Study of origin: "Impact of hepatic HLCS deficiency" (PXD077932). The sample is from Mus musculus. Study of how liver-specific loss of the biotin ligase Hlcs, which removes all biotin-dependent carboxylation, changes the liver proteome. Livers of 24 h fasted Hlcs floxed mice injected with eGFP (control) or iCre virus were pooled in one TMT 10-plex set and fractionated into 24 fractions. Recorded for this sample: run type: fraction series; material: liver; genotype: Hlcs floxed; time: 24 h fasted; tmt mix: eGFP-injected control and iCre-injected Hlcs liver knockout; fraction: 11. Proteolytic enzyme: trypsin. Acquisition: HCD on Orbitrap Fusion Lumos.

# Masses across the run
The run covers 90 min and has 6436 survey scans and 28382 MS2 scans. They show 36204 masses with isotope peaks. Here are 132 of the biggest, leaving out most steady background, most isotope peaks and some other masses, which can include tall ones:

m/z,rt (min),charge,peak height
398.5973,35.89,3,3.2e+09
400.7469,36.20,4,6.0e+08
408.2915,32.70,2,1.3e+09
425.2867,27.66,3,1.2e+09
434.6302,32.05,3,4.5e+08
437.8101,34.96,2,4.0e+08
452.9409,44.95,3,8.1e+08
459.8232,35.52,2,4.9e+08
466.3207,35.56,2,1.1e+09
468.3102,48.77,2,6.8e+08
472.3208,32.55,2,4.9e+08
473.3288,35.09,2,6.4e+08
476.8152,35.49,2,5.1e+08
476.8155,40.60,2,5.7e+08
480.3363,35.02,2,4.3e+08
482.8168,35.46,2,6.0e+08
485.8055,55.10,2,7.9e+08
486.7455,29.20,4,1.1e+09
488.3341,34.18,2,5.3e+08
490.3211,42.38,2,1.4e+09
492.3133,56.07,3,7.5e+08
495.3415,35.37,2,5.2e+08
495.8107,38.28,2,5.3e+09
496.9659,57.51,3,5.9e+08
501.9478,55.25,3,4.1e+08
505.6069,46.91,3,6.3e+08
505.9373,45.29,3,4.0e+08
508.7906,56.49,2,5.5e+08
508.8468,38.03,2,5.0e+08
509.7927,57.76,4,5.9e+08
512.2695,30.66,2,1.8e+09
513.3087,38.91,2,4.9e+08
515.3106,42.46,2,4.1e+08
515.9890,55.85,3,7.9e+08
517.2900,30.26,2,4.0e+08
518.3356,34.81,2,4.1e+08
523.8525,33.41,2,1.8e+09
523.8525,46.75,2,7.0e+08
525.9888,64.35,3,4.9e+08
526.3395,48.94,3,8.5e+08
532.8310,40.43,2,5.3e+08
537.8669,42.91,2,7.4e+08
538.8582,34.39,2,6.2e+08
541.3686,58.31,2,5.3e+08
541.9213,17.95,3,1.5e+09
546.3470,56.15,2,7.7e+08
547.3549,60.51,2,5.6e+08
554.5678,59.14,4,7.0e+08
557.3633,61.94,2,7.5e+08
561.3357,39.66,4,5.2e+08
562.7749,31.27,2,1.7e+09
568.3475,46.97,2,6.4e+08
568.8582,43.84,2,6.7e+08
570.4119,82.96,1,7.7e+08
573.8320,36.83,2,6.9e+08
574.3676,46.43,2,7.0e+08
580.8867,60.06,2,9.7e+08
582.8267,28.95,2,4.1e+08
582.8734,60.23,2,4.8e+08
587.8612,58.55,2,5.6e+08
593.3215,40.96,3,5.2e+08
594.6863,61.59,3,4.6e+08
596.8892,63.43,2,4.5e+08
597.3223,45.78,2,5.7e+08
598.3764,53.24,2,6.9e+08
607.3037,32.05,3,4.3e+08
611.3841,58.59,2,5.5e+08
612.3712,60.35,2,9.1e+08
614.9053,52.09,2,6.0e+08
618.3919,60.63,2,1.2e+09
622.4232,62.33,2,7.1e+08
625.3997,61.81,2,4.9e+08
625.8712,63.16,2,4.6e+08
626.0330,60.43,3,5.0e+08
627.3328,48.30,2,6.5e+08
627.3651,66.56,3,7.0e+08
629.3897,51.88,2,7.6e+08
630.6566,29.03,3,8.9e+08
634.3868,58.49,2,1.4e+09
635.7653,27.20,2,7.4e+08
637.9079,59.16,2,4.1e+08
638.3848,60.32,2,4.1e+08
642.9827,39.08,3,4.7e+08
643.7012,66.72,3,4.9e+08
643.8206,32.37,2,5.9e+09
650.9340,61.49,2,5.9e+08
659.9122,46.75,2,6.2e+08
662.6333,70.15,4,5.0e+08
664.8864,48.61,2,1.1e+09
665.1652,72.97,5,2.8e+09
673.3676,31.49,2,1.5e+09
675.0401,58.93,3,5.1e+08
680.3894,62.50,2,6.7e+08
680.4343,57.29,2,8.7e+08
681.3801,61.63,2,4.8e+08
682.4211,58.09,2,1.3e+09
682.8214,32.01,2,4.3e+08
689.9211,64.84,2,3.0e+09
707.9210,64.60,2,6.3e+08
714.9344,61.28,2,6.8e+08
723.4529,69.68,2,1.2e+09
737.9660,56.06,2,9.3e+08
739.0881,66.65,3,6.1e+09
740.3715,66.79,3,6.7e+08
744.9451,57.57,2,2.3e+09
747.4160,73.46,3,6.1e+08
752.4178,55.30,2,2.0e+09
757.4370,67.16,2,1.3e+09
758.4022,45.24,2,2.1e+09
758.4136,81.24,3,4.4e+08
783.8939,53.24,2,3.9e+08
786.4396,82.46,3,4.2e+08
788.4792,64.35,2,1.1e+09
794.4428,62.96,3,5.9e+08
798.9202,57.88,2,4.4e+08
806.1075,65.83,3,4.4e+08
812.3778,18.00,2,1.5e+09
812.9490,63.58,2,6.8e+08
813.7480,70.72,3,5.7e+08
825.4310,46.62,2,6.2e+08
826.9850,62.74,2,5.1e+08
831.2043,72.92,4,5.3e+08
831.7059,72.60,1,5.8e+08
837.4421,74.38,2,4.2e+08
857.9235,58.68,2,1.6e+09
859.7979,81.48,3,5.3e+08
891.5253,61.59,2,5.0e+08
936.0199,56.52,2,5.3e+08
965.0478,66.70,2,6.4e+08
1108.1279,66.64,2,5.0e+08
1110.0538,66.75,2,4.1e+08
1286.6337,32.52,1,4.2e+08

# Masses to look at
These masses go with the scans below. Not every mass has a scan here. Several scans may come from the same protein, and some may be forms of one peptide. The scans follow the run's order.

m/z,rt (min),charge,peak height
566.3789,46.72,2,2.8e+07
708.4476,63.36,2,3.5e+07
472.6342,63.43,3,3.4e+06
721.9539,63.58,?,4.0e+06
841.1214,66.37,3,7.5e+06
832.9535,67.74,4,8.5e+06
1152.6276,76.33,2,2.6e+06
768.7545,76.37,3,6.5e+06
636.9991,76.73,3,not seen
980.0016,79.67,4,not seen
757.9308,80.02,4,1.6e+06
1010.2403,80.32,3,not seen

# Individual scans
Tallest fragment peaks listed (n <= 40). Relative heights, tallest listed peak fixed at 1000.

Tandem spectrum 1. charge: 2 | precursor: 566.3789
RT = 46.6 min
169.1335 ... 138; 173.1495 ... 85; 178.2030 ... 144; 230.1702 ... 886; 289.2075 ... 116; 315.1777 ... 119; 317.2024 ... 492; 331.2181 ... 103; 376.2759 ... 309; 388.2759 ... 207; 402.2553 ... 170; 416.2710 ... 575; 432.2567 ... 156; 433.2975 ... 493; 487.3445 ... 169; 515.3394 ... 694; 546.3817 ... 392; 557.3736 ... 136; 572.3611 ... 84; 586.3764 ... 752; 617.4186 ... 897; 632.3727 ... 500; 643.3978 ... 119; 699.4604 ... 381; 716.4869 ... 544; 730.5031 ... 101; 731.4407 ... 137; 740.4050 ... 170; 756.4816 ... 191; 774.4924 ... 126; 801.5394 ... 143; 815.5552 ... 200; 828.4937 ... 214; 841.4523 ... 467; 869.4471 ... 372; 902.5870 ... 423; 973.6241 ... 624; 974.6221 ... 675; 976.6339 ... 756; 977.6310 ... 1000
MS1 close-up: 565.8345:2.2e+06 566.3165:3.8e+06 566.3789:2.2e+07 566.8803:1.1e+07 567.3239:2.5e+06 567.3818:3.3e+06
ID: (tmt)-SVVALGK(tmt)
Probability: 0.90
From: Enoyl-CoA hydratase domain-containing protein 3, mitochondrial (Echdc3, Q9D7J9)
Fragment annotation:
169.1335 ... 138 (unassigned); 173.1495 ... 85 (unassigned); 178.2030 ... 144 (unassigned); 230.1702 ... 886 (cleaved tag); 289.2075 ... 116 (a1+); 315.1777 ... 119 (unassigned); 317.2024 ... 492 (b1+); 331.2181 ... 103 (unassigned); 376.2759 ... 309 (y1+); 388.2759 ... 207 (a2+); 402.2553 ... 170 (unassigned); 416.2710 ... 575 (b2+); 432.2567 ... 156 (unassigned); 433.2975 ... 493 (y2+); 487.3445 ... 169 (a3+); 515.3394 ... 694 (b3+); 546.3817 ... 392 (y3+); 557.3736 ... 136 (prec-H2O++); 572.3611 ... 84 (unassigned); 586.3764 ... 752 (b4+); 617.4186 ... 897 (y4+); 632.3727 ... 500 (unassigned); 643.3978 ... 119 (unassigned); 699.4604 ... 381 (b5+); 716.4869 ... 544 (y5+); 730.5031 ... 101 (unassigned); 731.4407 ... 137 (unassigned); 740.4050 ... 170 (unassigned); 756.4816 ... 191 (b6+); 774.4924 ... 126 (unassigned); 801.5394 ... 143 (unassigned); 815.5552 ... 200 (y6+); 828.4937 ... 214 (unassigned); 841.4523 ... 467 (unassigned); 869.4471 ... 372 (unassigned); 902.5870 ... 423 (unassigned); 973.6241 ... 624 (unassigned); 974.6221 ... 675 (unassigned); 976.6339 ... 756 (unassigned); 977.6310 ... 1000 (unassigned)

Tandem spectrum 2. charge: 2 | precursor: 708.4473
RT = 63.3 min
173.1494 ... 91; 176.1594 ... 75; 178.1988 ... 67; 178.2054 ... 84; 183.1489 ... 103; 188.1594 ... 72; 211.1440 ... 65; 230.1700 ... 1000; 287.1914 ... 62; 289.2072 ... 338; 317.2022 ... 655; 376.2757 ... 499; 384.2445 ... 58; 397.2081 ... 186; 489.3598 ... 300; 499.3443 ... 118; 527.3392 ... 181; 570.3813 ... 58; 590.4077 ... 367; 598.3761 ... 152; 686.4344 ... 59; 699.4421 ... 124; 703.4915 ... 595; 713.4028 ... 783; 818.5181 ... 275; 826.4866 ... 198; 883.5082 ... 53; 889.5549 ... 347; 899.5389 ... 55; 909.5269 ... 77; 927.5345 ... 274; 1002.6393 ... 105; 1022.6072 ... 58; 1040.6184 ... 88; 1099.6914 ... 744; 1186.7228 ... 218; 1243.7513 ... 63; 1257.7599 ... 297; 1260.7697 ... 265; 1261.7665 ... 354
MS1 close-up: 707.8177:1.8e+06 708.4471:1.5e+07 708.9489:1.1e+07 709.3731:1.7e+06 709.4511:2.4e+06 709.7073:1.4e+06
ID: (tmt)-SPLADLTLK(tmt)
Probability: 0.99
From: FGGY carbohydrate kinase domain-containing protein (Fggy, A2AJL3)
Fragment annotation:
173.1494 ... 91 (unassigned); 176.1594 ... 75 (unassigned); 178.1988 ... 67 (unassigned); 178.2054 ... 84 (unassigned); 183.1489 ... 103 (int. PL-CO); 188.1594 ... 72 (unassigned); 211.1440 ... 65 (int. PL); 230.1700 ... 1000 (cleaved tag); 287.1914 ... 62 (unassigned); 289.2072 ... 338 (a1+); 317.2022 ... 655 (b1+); 376.2757 ... 499 (y1+); 384.2445 ... 58 (unassigned); 397.2081 ... 186 (int. PLAD); 489.3598 ... 300 (y2+); 499.3443 ... 118 (a3+); 527.3392 ... 181 (b3+); 570.3813 ... 58 (a4+); 590.4077 ... 367 (y3+); 598.3761 ... 152 (b4+); 686.4344 ... 59 (unassigned); 699.4421 ... 124 (prec-H2O++); 703.4915 ... 595 (y4+); 713.4028 ... 783 (b5+); 818.5181 ... 275 (y5+); 826.4866 ... 198 (b6+); 883.5082 ... 53 (unassigned); 889.5549 ... 347 (y6+); 899.5389 ... 55 (a7+); 909.5269 ... 77 (b7-H2O+); 927.5345 ... 274 (b7+); 1002.6393 ... 105 (y7+); 1022.6072 ... 58 (b8-H2O+); 1040.6184 ... 88 (b8+); 1099.6914 ... 744 (y8+); 1186.7228 ... 218 (unassigned); 1243.7513 ... 63 (unassigned); 1257.7599 ... 297 (unassigned); 1260.7697 ... 265 (unassigned); 1261.7665 ... 354 (unassigned)

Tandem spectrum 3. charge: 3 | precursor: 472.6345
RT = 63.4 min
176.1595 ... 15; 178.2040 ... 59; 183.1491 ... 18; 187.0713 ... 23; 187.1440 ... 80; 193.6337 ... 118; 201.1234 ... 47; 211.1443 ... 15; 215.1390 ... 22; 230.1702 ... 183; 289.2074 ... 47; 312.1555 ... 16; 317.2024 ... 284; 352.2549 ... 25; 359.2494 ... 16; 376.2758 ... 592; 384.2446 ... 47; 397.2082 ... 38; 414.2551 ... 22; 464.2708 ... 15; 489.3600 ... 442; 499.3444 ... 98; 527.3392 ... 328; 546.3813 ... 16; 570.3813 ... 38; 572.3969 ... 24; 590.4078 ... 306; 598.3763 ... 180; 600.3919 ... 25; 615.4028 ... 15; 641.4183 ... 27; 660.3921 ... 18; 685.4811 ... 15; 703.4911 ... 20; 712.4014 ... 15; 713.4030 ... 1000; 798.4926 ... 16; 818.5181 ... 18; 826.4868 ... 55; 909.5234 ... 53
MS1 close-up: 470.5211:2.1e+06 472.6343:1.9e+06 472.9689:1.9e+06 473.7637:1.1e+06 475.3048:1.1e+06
The same neutral mass as scan 2, at another charge and at about the same time. Recurring here: scan 2's b4+, b5+, b6+, y1+, y2+, y3+, y4+ and y5+.
ID: (tmt)-SPLADLTLK(tmt)
Probability: 0.99
From: FGGY carbohydrate kinase domain-containing protein (Fggy, A2AJL3)
Fragment annotation:
176.1595 ... 15 (unassigned); 178.2040 ... 59 (unassigned); 183.1491 ... 18 (int. PL-CO); 187.0713 ... 23 (int. AD); 187.1440 ... 80 (int. LT-CO); 193.6337 ... 118 (unassigned); 201.1234 ... 47 (unassigned); 211.1443 ... 15 (int. PL); 215.1390 ... 22 (int. LT); 230.1702 ... 183 (cleaved tag); 289.2074 ... 47 (a1+); 312.1555 ... 16 (unassigned); 317.2024 ... 284 (b1+); 352.2549 ... 25 (unassigned); 359.2494 ... 16 (y1-NH3+); 376.2758 ... 592 (y1+); 384.2446 ... 47 (unassigned); 397.2082 ... 38 (int. PLAD); 414.2551 ... 22 (b2+); 464.2708 ... 15 (unassigned); 489.3600 ... 442 (y2+); 499.3444 ... 98 (a3+); 527.3392 ... 328 (b3+); 546.3813 ... 16 (unassigned); 570.3813 ... 38 (a4+); 572.3969 ... 24 (y3-H2O+); 590.4078 ... 306 (y3+); 598.3763 ... 180 (b4+); 600.3919 ... 25 (unassigned); 615.4028 ... 15 (unassigned); 641.4183 ... 27 (unassigned); 660.3921 ... 18 (unassigned); 685.4811 ... 15 (y4-H2O+); 703.4911 ... 20 (y4+); 712.4014 ... 15 (unassigned); 713.4030 ... 1000 (b5+); 798.4926 ... 16 (a6+); 818.5181 ... 18 (y5+); 826.4868 ... 55 (b6+); 909.5234 ... 53 (b7-H2O+)

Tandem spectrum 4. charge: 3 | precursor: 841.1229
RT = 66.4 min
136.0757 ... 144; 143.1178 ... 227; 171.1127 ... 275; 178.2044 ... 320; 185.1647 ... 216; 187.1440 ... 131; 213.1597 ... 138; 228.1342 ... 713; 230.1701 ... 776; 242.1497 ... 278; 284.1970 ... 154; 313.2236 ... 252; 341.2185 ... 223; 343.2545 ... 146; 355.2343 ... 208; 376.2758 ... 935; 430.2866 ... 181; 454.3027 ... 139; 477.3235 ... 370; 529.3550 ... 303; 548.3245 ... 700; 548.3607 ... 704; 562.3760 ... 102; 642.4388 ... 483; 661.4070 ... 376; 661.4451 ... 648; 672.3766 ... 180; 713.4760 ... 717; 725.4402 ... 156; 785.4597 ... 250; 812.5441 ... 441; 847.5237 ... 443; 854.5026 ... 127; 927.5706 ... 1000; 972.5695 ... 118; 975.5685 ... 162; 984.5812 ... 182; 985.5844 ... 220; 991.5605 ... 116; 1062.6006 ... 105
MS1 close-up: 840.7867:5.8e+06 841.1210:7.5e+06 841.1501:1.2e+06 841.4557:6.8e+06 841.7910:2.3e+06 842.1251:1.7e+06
ID: (tmt)-LSVLAVDPSSC(cam)TSGGSLLGDK(tmt)
Probability: 0.99
From: Methylmalonic aciduria type A homolog, mitochondrial (Mmaa, Q8C7H1)
Fragment annotation:
136.0757 ... 144 (unassigned); 143.1178 ... 227 (int. AV-CO); 171.1127 ... 275 (int. AV); 178.2044 ... 320 (unassigned); 185.1647 ... 216 (int. VL-CO); 187.1440 ... 131 (unassigned); 213.1597 ... 138 (int. VL); 228.1342 ... 713 (unassigned); 230.1701 ... 776 (cleaved tag); 242.1497 ... 278 (unassigned); 284.1970 ... 154 (int. VLA); 313.2236 ... 252 (unassigned); 341.2185 ... 223 (unassigned); 343.2545 ... 146 (b1+); 355.2343 ... 208 (unassigned); 376.2758 ... 935 (y1+); 430.2866 ... 181 (b2+); 454.3027 ... 139 (unassigned); 477.3235 ... 370 (unassigned); 529.3550 ... 303 (b3+); 548.3245 ... 700 (y3+); 548.3607 ... 704 (unassigned); 562.3760 ... 102 (unassigned); 642.4388 ... 483 (b4+); 661.4070 ... 376 (y4+); 661.4451 ... 648 (unassigned); 672.3766 ... 180 (unassigned); 713.4760 ... 717 (b5+); 725.4402 ... 156 (unassigned); 785.4597 ... 250 (unassigned); 812.5441 ... 441 (b6+); 847.5237 ... 443 (unassigned); 854.5026 ... 127 (unassigned); 927.5706 ... 1000 (b7+); 972.5695 ... 118 (unassigned); 975.5685 ... 162 (y8+); 984.5812 ... 182 (unassigned); 985.5844 ... 220 (unassigned); 991.5605 ... 116 (unassigned); 1062.6006 ... 105 (y9+)

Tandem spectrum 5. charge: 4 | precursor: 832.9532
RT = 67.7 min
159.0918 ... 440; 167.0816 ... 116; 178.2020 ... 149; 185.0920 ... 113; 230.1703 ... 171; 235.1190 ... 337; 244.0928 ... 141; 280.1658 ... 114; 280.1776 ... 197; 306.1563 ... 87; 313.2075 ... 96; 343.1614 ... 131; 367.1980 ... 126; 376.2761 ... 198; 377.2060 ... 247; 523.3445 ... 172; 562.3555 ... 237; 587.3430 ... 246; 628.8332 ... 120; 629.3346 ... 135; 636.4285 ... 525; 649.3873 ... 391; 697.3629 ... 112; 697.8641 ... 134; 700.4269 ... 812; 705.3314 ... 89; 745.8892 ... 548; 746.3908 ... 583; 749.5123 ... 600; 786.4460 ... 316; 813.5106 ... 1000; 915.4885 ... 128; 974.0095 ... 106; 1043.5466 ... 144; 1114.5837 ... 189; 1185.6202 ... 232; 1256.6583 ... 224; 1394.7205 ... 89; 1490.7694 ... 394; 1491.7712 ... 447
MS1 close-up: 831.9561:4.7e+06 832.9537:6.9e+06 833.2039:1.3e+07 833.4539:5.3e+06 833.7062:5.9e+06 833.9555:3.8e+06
ID: (tmt)-M(ox)PILIPSLSWGGEVIPHAAAQEHSWK(tmt)
Probability: 0.99
From: Bile acid-CoA:amino acid N-acyltransferase (Baat, Q91X34)
Fragment annotation:
159.0918 ... 440 (immonium W); 167.0816 ... 116 (int. PS-H2O); 178.2020 ... 149 (unassigned); 185.0920 ... 113 (int. PS); 230.1703 ... 171 (cleaved tag); 235.1190 ... 337 (int. PH); 244.0928 ... 141 (int. GGE); 280.1658 ... 114 (unassigned); 280.1776 ... 197 (unassigned); 306.1563 ... 87 (int. PHA); 313.2075 ... 96 (unassigned); 343.1614 ... 131 (int. GGEV); 367.1980 ... 126 (unassigned); 376.2761 ... 198 (y1+); 377.2060 ... 247 (b1+); 523.3445 ... 172 (b3-CH4SO+); 562.3555 ... 237 (y2+); 587.3430 ... 246 (b3+); 628.8332 ... 120 (y9++); 629.3346 ... 135 (y9++ isotope); 636.4285 ... 525 (b4-CH4SO+); 649.3873 ... 391 (y3+); 697.3629 ... 112 (y10++); 697.8641 ... 134 (y10++ isotope); 700.4269 ... 812 (b4+); 705.3314 ... 89 (unassigned); 745.8892 ... 548 (y11++); 746.3908 ... 583 (y11++ isotope); 749.5123 ... 600 (b5-CH4SO+); 786.4460 ... 316 (y4+); 813.5106 ... 1000 (b5+); 915.4885 ... 128 (y5+); 974.0095 ... 106 (unassigned); 1043.5466 ... 144 (y6+); 1114.5837 ... 189 (y7+); 1185.6202 ... 232 (y8+); 1256.6583 ... 224 (y9+); 1394.7205 ... 89 (unassigned); 1490.7694 ... 394 (y11+); 1491.7712 ... 447 (y11+ isotope)

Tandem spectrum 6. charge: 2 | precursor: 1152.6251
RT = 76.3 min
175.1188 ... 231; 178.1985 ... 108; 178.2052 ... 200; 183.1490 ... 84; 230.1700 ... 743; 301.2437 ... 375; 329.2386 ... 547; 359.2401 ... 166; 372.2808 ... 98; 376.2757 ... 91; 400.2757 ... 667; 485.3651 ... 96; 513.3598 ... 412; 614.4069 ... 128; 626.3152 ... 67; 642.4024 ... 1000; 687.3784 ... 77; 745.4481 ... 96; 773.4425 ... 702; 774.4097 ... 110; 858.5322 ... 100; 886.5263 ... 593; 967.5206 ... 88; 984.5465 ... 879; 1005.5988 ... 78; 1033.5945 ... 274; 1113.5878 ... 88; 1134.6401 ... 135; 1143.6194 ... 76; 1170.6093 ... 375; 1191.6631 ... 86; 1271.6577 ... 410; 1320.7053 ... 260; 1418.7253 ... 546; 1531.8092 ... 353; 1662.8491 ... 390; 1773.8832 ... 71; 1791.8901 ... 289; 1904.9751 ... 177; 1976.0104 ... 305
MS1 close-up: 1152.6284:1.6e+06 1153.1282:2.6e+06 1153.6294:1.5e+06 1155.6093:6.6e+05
ID: (tmt)-VALEMLFTGEPISAQEALR
Probability: 0.99
From: Enoyl-CoA hydratase domain-containing protein 3, mitochondrial (Echdc3, Q9D7J9)
Fragment annotation:
175.1188 ... 231 (y1+); 178.1985 ... 108 (unassigned); 178.2052 ... 200 (unassigned); 183.1490 ... 84 (unassigned); 230.1700 ... 743 (cleaved tag); 301.2437 ... 375 (a1+); 329.2386 ... 547 (b1+); 359.2401 ... 166 (y3+); 372.2808 ... 98 (a2+); 376.2757 ... 91 (unassigned); 400.2757 ... 667 (b2+); 485.3651 ... 96 (a3+); 513.3598 ... 412 (b3+); 614.4069 ... 128 (a4+); 626.3152 ... 67 (int. PISAQE); 642.4024 ... 1000 (b4+); 687.3784 ... 77 (y6+); 745.4481 ... 96 (a5+); 773.4425 ... 702 (b5+); 774.4097 ... 110 (y7+); 858.5322 ... 100 (a6+); 886.5263 ... 593 (b6+); 967.5206 ... 88 (y9-NH3+); 984.5465 ... 879 (y9+); 1005.5988 ... 78 (a7+); 1033.5945 ... 274 (b7+); 1113.5878 ... 88 (y10+); 1134.6401 ... 135 (b8+); 1143.6194 ... 76 (prec-H2O++); 1170.6093 ... 375 (y11+); 1191.6631 ... 86 (b9+); 1271.6577 ... 410 (y12+); 1320.7053 ... 260 (b10+); 1418.7253 ... 546 (y13+); 1531.8092 ... 353 (y14+); 1662.8491 ... 390 (y15+); 1773.8832 ... 71 (y16-H2O+); 1791.8901 ... 289 (y16+); 1904.9751 ... 177 (y17+); 1976.0104 ... 305 (y18+)

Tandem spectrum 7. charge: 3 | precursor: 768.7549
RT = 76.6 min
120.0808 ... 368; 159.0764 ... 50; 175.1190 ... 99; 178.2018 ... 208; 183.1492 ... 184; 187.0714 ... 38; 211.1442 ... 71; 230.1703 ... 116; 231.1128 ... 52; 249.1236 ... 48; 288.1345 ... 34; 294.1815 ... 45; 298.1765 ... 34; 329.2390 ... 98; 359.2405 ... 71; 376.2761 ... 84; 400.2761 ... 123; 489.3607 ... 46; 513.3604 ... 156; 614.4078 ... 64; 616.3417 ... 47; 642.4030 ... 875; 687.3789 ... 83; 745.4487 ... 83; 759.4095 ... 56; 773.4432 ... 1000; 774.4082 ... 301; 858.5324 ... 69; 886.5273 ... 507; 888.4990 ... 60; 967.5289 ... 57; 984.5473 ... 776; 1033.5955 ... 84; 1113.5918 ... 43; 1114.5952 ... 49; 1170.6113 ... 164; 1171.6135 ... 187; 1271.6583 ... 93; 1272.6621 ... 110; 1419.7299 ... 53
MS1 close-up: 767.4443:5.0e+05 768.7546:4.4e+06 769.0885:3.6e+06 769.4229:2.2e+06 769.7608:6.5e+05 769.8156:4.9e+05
The same neutral mass as scan 6, in a different charge state and at about the same time. Recurring here: scan 6's y1+, y3+, y6+, y7+, y9+, y10+, y11+ and y12+.
ID: (tmt)-VALEMLFTGEPISAQEALR
Probability: 0.99
From: Enoyl-CoA hydratase domain-containing protein 3, mitochondrial (Echdc3, Q9D7J9)
Fragment annotation:
120.0808 ... 368 (immonium F); 159.0764 ... 50 (int. TG); 175.1190 ... 99 (y1+); 178.2018 ... 208 (unassigned); 183.1492 ... 184 (int. PI-CO); 187.0714 ... 38 (int. GE); 211.1442 ... 71 (int. PI); 230.1703 ... 116 (cleaved tag); 231.1128 ... 52 (int. FT-H2O); 249.1236 ... 48 (int. FT); 288.1345 ... 34 (unassigned); 294.1815 ... 45 (unassigned); 298.1765 ... 34 (int. PIS); 329.2390 ... 98 (b1+); 359.2405 ... 71 (y3+); 376.2761 ... 84 (unassigned); 400.2761 ... 123 (b2+); 489.3607 ... 46 (unassigned); 513.3604 ... 156 (b3+); 614.4078 ... 64 (a4+); 616.3417 ... 47 (y5+); 642.4030 ... 875 (b4+); 687.3789 ... 83 (y6+); 745.4487 ... 83 (a5+); 759.4095 ... 56 (unassigned); 773.4432 ... 1000 (b5+); 774.4082 ... 301 (y7+); 858.5324 ... 69 (a6+); 886.5273 ... 507 (b6+); 888.4990 ... 60 (unassigned); 967.5289 ... 57 (y9-NH3+); 984.5473 ... 776 (y9+); 1033.5955 ... 84 (b7+); 1113.5918 ... 43 (y10+); 1114.5952 ... 49 (y10+ isotope); 1170.6113 ... 164 (y11+); 1171.6135 ... 187 (y11+ isotope); 1271.6583 ... 93 (y12+); 1272.6621 ... 110 (y12+ isotope); 1419.7299 ... 53 (unassigned)

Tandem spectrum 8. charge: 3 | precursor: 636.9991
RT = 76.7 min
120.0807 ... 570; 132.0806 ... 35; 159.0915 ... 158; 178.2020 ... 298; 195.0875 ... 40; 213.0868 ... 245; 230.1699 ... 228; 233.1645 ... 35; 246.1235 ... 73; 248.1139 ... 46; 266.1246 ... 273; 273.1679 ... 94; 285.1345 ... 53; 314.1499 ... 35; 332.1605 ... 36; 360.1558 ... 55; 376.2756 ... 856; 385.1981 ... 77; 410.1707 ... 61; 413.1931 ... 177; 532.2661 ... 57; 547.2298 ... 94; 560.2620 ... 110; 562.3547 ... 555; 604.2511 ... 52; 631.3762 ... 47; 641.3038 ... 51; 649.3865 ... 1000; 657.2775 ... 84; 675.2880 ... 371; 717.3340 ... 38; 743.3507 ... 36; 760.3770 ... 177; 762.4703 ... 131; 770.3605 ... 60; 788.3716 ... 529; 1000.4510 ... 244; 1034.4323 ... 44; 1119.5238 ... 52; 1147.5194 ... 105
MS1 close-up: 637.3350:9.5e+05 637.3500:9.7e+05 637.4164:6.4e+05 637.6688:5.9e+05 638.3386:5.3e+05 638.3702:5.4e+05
ID: AGHFFDLPDFLSWK(tmt)
Probability: 0.99
From: FGGY carbohydrate kinase domain-containing protein (Fggy, A2AJL3)
Fragment annotation:
120.0807 ... 570 (immonium F); 132.0806 ... 35 (unassigned); 159.0915 ... 158 (immonium W); 178.2020 ... 298 (unassigned); 195.0875 ... 40 (int. GH); 213.0868 ... 245 (int. PD); 230.1699 ... 228 (cleaved tag); 233.1645 ... 35 (unassigned); 246.1235 ... 73 (unassigned); 248.1139 ... 46 (b3-H2O+); 266.1246 ... 273 (b3+); 273.1679 ... 94 (y2-NH3++); 285.1345 ... 53 (int. HF); 314.1499 ... 35 (unassigned); 332.1605 ... 36 (unassigned); 360.1558 ... 55 (int. PDF); 376.2756 ... 856 (y1+); 385.1981 ... 77 (a4+); 410.1707 ... 61 (int. FFD); 413.1931 ... 177 (b4+); 532.2661 ... 57 (a5+); 547.2298 ... 94 (int. HFFD); 560.2620 ... 110 (b5+); 562.3547 ... 555 (y2+); 604.2511 ... 52 (unassigned); 631.3762 ... 47 (y3-H2O+); 641.3038 ... 51 (unassigned); 649.3865 ... 1000 (y3+); 657.2775 ... 84 (b6-H2O+); 675.2880 ... 371 (b6+); 717.3340 ... 38 (unassigned); 743.3507 ... 36 (unassigned); 760.3770 ... 177 (a7+); 762.4703 ... 131 (y4+); 770.3605 ... 60 (b7-H2O+); 788.3716 ... 529 (b7+); 1000.4510 ... 244 (b9+); 1034.4323 ... 44 (unassigned); 1119.5238 ... 52 (a10+); 1147.5194 ... 105 (b10+)

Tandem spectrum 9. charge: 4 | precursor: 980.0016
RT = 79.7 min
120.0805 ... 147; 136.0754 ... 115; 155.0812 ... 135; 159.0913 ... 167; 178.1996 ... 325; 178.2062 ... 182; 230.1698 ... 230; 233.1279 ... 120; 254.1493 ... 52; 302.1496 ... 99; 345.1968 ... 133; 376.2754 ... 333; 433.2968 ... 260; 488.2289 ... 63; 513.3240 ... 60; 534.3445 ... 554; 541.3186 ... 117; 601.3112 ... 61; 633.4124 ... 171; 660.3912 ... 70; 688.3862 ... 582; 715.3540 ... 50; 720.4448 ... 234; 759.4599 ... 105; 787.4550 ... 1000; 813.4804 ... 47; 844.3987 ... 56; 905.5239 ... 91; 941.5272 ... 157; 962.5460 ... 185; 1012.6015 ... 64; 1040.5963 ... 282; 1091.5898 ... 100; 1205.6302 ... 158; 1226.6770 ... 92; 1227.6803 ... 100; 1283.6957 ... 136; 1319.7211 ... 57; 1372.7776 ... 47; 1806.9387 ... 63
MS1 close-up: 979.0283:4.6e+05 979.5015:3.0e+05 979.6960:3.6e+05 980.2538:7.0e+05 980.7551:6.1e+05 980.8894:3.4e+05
ID: (tmt)-DPVFVPGVWGPYYSAM(ox)VPGFWLNEGGQSVTGK(tmt) as its M+1 isotope
Probability: 0.65
Other contenders: (tmt)-DPVFVPGVWGPYYSAMVP(ox)GFWLNEGGQSVTGK(tmt) as its M+1 isotope, 0.25
Positional isomers that this scan does not fully resolve.
From: FGGY carbohydrate kinase domain-containing protein (Fggy, A2AJL3)
Fragment annotation, assuming the first:
120.0805 ... 147 (immonium F); 136.0754 ... 115 (immonium Y); 155.0812 ... 135 (int. PG); 159.0913 ... 167 (immonium W); 178.1996 ... 325 (unassigned); 178.2062 ... 182 (unassigned); 230.1698 ... 230 (cleaved tag); 233.1279 ... 120 (unassigned); 254.1493 ... 52 (int. VPG); 302.1496 ... 99 (int. PGF); 345.1968 ... 133 (b1+); 376.2754 ... 333 (y1+); 433.2968 ... 260 (y2+); 488.2289 ... 63 (int. PGFW); 513.3240 ... 60 (a3+); 534.3445 ... 554 (y3+); 541.3186 ... 117 (b3+); 601.3112 ... 61 (int. PGFWL); 633.4124 ... 171 (y4+); 660.3912 ... 70 (a4+); 688.3862 ... 582 (b4+); 715.3540 ... 50 (int. PGFWLN); 720.4448 ... 234 (y5+); 759.4599 ... 105 (a5+); 787.4550 ... 1000 (b5+); 813.4804 ... 47 (unassigned); 844.3987 ... 56 (unassigned); 905.5239 ... 91 (y7+); 941.5272 ... 157 (b7+); 962.5460 ... 185 (y8+); 1012.6015 ... 64 (a8+); 1040.5963 ... 282 (b8+); 1091.5898 ... 100 (y9+); 1205.6302 ... 158 (y10+); 1226.6770 ... 92 (b9+); 1227.6803 ... 100 (b9+ isotope); 1283.6957 ... 136 (b10+); 1319.7211 ... 57 (unassigned); 1372.7776 ... 47 (unassigned); 1806.9387 ... 63 (unassigned)

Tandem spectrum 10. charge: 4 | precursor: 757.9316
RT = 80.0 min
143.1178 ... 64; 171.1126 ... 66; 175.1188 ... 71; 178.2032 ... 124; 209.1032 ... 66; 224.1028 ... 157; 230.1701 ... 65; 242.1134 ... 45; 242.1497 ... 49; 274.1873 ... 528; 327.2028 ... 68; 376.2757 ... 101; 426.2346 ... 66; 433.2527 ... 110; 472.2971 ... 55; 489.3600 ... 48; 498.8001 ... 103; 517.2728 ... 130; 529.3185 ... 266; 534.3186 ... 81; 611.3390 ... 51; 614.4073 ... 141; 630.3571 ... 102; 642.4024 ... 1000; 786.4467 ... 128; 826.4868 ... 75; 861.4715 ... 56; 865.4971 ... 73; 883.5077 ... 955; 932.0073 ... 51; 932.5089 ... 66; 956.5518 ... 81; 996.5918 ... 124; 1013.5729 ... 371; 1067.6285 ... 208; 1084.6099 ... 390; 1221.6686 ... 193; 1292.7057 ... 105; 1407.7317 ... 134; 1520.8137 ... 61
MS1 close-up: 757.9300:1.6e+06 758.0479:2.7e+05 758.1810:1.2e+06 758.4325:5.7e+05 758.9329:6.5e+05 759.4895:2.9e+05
ID: (tmt)-ELGLPSGIAVAASLIDAHAGGLGVIGADVR
Probability: 0.99
From: FGGY carbohydrate kinase domain-containing protein (Fggy, A2AJL3)
Fragment annotation:
143.1178 ... 64 (int. LG-CO); 171.1126 ... 66 (int. LG); 175.1188 ... 71 (y1+); 178.2032 ... 124 (unassigned); 209.1032 ... 66 (int. AH); 224.1028 ... 157 (int. PSG-H2O); 230.1701 ... 65 (cleaved tag); 242.1134 ... 45 (int. PSG); 242.1497 ... 49 (int. GIA); 274.1873 ... 528 (y2+); 327.2028 ... 68 (int. GLGV); 376.2757 ... 101 (unassigned); 426.2346 ... 66 (int. PSGIA); 433.2527 ... 110 (unassigned); 472.2971 ... 55 (b2+); 489.3600 ... 48 (unassigned); 498.8001 ... 103 (unassigned); 517.2728 ... 130 (y5+); 529.3185 ... 266 (b3+); 534.3186 ... 81 (unassigned); 611.3390 ... 51 (y13++); 614.4073 ... 141 (a4+); 630.3571 ... 102 (y6+); 642.4024 ... 1000 (b4+); 786.4467 ... 128 (y8+); 826.4868 ... 75 (b6+); 861.4715 ... 56 (unassigned); 865.4971 ... 73 (b7-H2O+); 883.5077 ... 955 (b7+); 932.0073 ... 51 (y20++); 932.5089 ... 66 (y20++ isotope); 956.5518 ... 81 (y10+); 996.5918 ... 124 (b8+); 1013.5729 ... 371 (y11+); 1067.6285 ... 208 (b9+); 1084.6099 ... 390 (y12+); 1221.6686 ... 193 (y13+); 1292.7057 ... 105 (y14+); 1407.7317 ... 134 (y15+); 1520.8137 ... 61 (y16+)

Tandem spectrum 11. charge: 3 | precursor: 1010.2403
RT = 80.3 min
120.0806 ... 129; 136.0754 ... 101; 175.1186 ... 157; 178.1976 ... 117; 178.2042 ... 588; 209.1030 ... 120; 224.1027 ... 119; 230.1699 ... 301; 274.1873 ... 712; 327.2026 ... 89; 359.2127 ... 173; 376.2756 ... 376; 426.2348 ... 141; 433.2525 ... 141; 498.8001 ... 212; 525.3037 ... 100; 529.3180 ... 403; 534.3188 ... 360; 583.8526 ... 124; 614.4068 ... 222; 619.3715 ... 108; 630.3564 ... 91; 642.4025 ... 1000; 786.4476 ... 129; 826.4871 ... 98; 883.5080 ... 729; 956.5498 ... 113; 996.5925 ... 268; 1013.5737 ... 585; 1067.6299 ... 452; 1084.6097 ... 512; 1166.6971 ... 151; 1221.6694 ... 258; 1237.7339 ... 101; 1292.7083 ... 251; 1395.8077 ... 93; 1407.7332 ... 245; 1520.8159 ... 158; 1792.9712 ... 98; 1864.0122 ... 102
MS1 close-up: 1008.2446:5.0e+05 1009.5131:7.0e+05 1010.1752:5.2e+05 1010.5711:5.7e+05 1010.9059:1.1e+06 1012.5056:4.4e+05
Same neutral mass as scan 10, in a different charge state and at about the same time. Recurring here: that scan's y8+, y10+, y11+, y12+, y13+, y14+, y15+ and y16+.
ID: (tmt)-ELGLPSGIAVAASLIDAHAGGLGVIGADVR
Probability: 0.99
From: FGGY carbohydrate kinase domain-containing protein (Fggy, A2AJL3)
Fragment annotation:
120.0806 ... 129 (unassigned); 136.0754 ... 101 (unassigned); 175.1186 ... 157 (y1+); 178.1976 ... 117 (unassigned); 178.2042 ... 588 (unassigned); 209.1030 ... 120 (int. AH); 224.1027 ... 119 (unassigned); 230.1699 ... 301 (cleaved tag); 274.1873 ... 712 (y2+); 327.2026 ... 89 (int. GLGV); 359.2127 ... 173 (b1+); 376.2756 ... 376 (unassigned); 426.2348 ... 141 (int. PSGIA); 433.2525 ... 141 (unassigned); 498.8001 ... 212 (unassigned); 525.3037 ... 100 (int. PSGIAV); 529.3180 ... 403 (b3+); 534.3188 ... 360 (unassigned); 583.8526 ... 124 (unassigned); 614.4068 ... 222 (a4+); 619.3715 ... 108 (unassigned); 630.3564 ... 91 (y6+); 642.4025 ... 1000 (b4+); 786.4476 ... 129 (y8+); 826.4871 ... 98 (b6+); 883.5080 ... 729 (b7+); 956.5498 ... 113 (y10+); 996.5925 ... 268 (b8+); 1013.5737 ... 585 (y11+); 1067.6299 ... 452 (b9+); 1084.6097 ... 512 (y12+); 1166.6971 ... 151 (b10+); 1221.6694 ... 258 (y13+); 1237.7339 ... 101 (b11+); 1292.7083 ... 251 (y14+); 1395.8077 ... 93 (b13+); 1407.7332 ... 245 (y15+); 1520.8159 ... 158 (y16+); 1792.9712 ... 98 (unassigned); 1864.0122 ... 102 (unassigned)

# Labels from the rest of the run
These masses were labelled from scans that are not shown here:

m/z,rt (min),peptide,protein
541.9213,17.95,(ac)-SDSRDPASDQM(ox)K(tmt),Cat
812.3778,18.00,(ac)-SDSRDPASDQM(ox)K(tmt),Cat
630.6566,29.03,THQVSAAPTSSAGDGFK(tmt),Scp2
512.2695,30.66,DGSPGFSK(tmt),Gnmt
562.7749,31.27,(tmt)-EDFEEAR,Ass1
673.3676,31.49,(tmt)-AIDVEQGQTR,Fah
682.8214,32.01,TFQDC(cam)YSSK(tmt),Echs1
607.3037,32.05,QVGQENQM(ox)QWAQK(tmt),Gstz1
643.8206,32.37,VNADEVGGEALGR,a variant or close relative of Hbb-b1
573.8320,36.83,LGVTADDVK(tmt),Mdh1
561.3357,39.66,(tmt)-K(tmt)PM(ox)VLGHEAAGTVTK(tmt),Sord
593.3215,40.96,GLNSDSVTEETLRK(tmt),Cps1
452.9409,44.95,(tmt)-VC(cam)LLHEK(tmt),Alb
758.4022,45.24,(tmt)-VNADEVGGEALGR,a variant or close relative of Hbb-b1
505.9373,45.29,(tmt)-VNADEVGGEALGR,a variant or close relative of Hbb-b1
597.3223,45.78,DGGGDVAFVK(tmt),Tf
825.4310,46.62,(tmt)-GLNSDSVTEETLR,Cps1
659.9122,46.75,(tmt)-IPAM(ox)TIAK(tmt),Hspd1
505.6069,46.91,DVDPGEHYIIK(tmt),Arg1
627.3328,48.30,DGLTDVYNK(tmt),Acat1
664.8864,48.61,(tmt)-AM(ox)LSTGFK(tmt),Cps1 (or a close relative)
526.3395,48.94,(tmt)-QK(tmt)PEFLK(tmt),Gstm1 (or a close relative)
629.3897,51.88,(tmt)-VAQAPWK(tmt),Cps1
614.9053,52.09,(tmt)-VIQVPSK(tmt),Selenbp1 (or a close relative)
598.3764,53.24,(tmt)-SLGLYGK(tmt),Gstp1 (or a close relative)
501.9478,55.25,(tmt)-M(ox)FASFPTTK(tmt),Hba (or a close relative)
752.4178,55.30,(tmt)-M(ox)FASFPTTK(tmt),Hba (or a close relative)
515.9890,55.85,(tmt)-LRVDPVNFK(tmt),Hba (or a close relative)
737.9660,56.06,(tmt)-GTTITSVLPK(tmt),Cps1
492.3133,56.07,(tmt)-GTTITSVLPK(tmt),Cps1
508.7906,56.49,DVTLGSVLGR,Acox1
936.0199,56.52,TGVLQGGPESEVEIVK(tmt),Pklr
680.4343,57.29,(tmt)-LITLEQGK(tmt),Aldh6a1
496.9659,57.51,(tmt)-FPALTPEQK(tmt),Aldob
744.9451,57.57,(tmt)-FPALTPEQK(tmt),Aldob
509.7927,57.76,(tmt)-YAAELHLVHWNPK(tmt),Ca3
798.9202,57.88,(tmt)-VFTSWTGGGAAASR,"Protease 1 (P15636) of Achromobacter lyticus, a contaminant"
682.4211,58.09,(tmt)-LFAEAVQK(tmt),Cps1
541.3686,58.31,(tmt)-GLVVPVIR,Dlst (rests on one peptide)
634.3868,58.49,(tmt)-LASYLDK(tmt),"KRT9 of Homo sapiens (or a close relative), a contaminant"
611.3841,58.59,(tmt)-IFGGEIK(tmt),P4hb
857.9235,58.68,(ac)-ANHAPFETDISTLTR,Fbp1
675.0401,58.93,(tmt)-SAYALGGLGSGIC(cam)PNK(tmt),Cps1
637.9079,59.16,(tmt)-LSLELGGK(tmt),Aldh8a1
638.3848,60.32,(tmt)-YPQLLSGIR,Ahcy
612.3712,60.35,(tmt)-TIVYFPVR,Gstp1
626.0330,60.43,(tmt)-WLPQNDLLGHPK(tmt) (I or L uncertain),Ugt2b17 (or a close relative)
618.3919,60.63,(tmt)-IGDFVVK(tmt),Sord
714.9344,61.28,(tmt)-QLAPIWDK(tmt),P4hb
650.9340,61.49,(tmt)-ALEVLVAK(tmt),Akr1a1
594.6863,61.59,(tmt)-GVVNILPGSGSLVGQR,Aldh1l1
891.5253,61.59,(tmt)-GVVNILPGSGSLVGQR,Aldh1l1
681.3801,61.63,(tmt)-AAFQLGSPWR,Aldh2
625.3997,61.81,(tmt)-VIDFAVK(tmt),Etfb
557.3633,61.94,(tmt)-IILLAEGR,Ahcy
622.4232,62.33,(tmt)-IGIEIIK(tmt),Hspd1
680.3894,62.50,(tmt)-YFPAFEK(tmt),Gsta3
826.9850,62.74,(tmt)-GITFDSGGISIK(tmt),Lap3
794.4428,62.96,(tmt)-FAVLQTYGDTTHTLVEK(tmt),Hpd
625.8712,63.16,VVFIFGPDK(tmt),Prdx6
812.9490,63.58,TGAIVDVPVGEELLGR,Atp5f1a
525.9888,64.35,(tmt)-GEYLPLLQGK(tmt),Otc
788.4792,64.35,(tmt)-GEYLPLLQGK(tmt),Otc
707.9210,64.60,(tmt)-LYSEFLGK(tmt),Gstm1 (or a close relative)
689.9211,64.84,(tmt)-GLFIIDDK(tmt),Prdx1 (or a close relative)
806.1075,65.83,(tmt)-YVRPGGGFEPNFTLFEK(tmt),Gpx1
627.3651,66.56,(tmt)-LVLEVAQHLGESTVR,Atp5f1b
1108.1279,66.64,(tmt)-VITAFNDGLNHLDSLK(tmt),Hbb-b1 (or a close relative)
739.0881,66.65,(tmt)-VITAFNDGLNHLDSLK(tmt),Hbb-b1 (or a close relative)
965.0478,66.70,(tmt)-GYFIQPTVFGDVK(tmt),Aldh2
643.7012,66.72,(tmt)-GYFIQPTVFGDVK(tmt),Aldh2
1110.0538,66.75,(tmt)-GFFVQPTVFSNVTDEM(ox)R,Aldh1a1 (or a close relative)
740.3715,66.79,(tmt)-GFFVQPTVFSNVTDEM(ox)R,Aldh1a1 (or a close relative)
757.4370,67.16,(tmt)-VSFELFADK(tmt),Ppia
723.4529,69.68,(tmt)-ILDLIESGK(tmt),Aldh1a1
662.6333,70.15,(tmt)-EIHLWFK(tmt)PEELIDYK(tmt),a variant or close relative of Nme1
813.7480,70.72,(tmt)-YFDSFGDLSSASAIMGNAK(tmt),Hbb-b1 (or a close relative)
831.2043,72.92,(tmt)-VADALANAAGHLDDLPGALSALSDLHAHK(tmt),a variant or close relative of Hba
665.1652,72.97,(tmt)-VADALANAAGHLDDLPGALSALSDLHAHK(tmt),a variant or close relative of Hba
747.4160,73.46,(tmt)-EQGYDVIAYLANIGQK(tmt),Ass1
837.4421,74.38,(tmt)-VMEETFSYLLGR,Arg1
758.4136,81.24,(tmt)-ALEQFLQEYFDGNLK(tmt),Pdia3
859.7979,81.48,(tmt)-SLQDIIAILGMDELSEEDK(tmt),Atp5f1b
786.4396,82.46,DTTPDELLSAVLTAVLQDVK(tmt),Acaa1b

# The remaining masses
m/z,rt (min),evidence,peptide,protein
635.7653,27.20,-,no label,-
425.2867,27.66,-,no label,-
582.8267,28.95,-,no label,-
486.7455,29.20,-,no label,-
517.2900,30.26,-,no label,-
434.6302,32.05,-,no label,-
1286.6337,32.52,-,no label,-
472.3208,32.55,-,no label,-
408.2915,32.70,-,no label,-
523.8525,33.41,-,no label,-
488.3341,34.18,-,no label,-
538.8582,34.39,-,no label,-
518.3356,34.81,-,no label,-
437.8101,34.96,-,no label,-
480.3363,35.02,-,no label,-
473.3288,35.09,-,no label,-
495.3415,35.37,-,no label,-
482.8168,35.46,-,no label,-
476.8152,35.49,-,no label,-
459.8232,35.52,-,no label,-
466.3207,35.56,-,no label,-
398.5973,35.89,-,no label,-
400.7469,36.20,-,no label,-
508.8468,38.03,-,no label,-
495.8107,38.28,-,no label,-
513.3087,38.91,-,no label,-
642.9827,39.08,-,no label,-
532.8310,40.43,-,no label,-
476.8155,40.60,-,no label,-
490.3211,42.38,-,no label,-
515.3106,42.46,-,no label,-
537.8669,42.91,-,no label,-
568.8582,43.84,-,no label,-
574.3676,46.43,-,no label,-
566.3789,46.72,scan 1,(tmt)-SVVALGK(tmt),Echdc3
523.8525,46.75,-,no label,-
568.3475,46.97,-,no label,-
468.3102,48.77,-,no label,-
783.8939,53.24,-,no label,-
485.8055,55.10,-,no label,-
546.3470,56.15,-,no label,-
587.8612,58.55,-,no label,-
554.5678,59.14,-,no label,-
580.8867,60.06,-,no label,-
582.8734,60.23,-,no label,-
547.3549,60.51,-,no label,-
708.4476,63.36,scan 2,(tmt)-SPLADLTLK(tmt),Fggy
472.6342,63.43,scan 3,(tmt)-SPLADLTLK(tmt),Fggy
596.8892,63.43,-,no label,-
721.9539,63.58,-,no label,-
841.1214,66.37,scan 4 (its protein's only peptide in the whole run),(tmt)-LSVLAVDPSSC(cam)TSGGSLLGDK(tmt),Mmaa (rests on one peptide)
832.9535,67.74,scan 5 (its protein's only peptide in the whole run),(tmt)-M(ox)PILIPSLSWGGEVIPHAAAQEHSWK(tmt),Baat (rests on one peptide)
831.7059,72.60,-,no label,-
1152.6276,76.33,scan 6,(tmt)-VALEMLFTGEPISAQEALR,Echdc3
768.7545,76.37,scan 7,(tmt)-VALEMLFTGEPISAQEALR,Echdc3
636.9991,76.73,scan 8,AGHFFDLPDFLSWK(tmt),Fggy
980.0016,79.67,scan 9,(tmt)-DPVFVPGVWGPYYSAM(ox)VPGFWLNEGGQSVTGK(tmt) as its M+1 isotope (site uncertain),Fggy
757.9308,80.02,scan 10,(tmt)-ELGLPSGIAVAASLIDAHAGGLGVIGADVR,Fggy
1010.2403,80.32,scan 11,(tmt)-ELGLPSGIAVAASLIDAHAGGLGVIGADVR,Fggy
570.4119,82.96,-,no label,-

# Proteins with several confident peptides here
- Scans 1, 6 and 7: 2 peptides of Enoyl-CoA hydratase domain-containing protein 3, mitochondrial (Echdc3, Q9D7J9). These scans cover residues 198-216 and 246-252 of its 300 residues.
- Scans 2, 3, 8, 9, 10 and 11: 4 peptides of FGGY carbohydrate kinase domain-containing protein (Fggy, A2AJL3). These scans cover residues 166-179, 246-275, 306-337 and 398-406 of its 552 residues.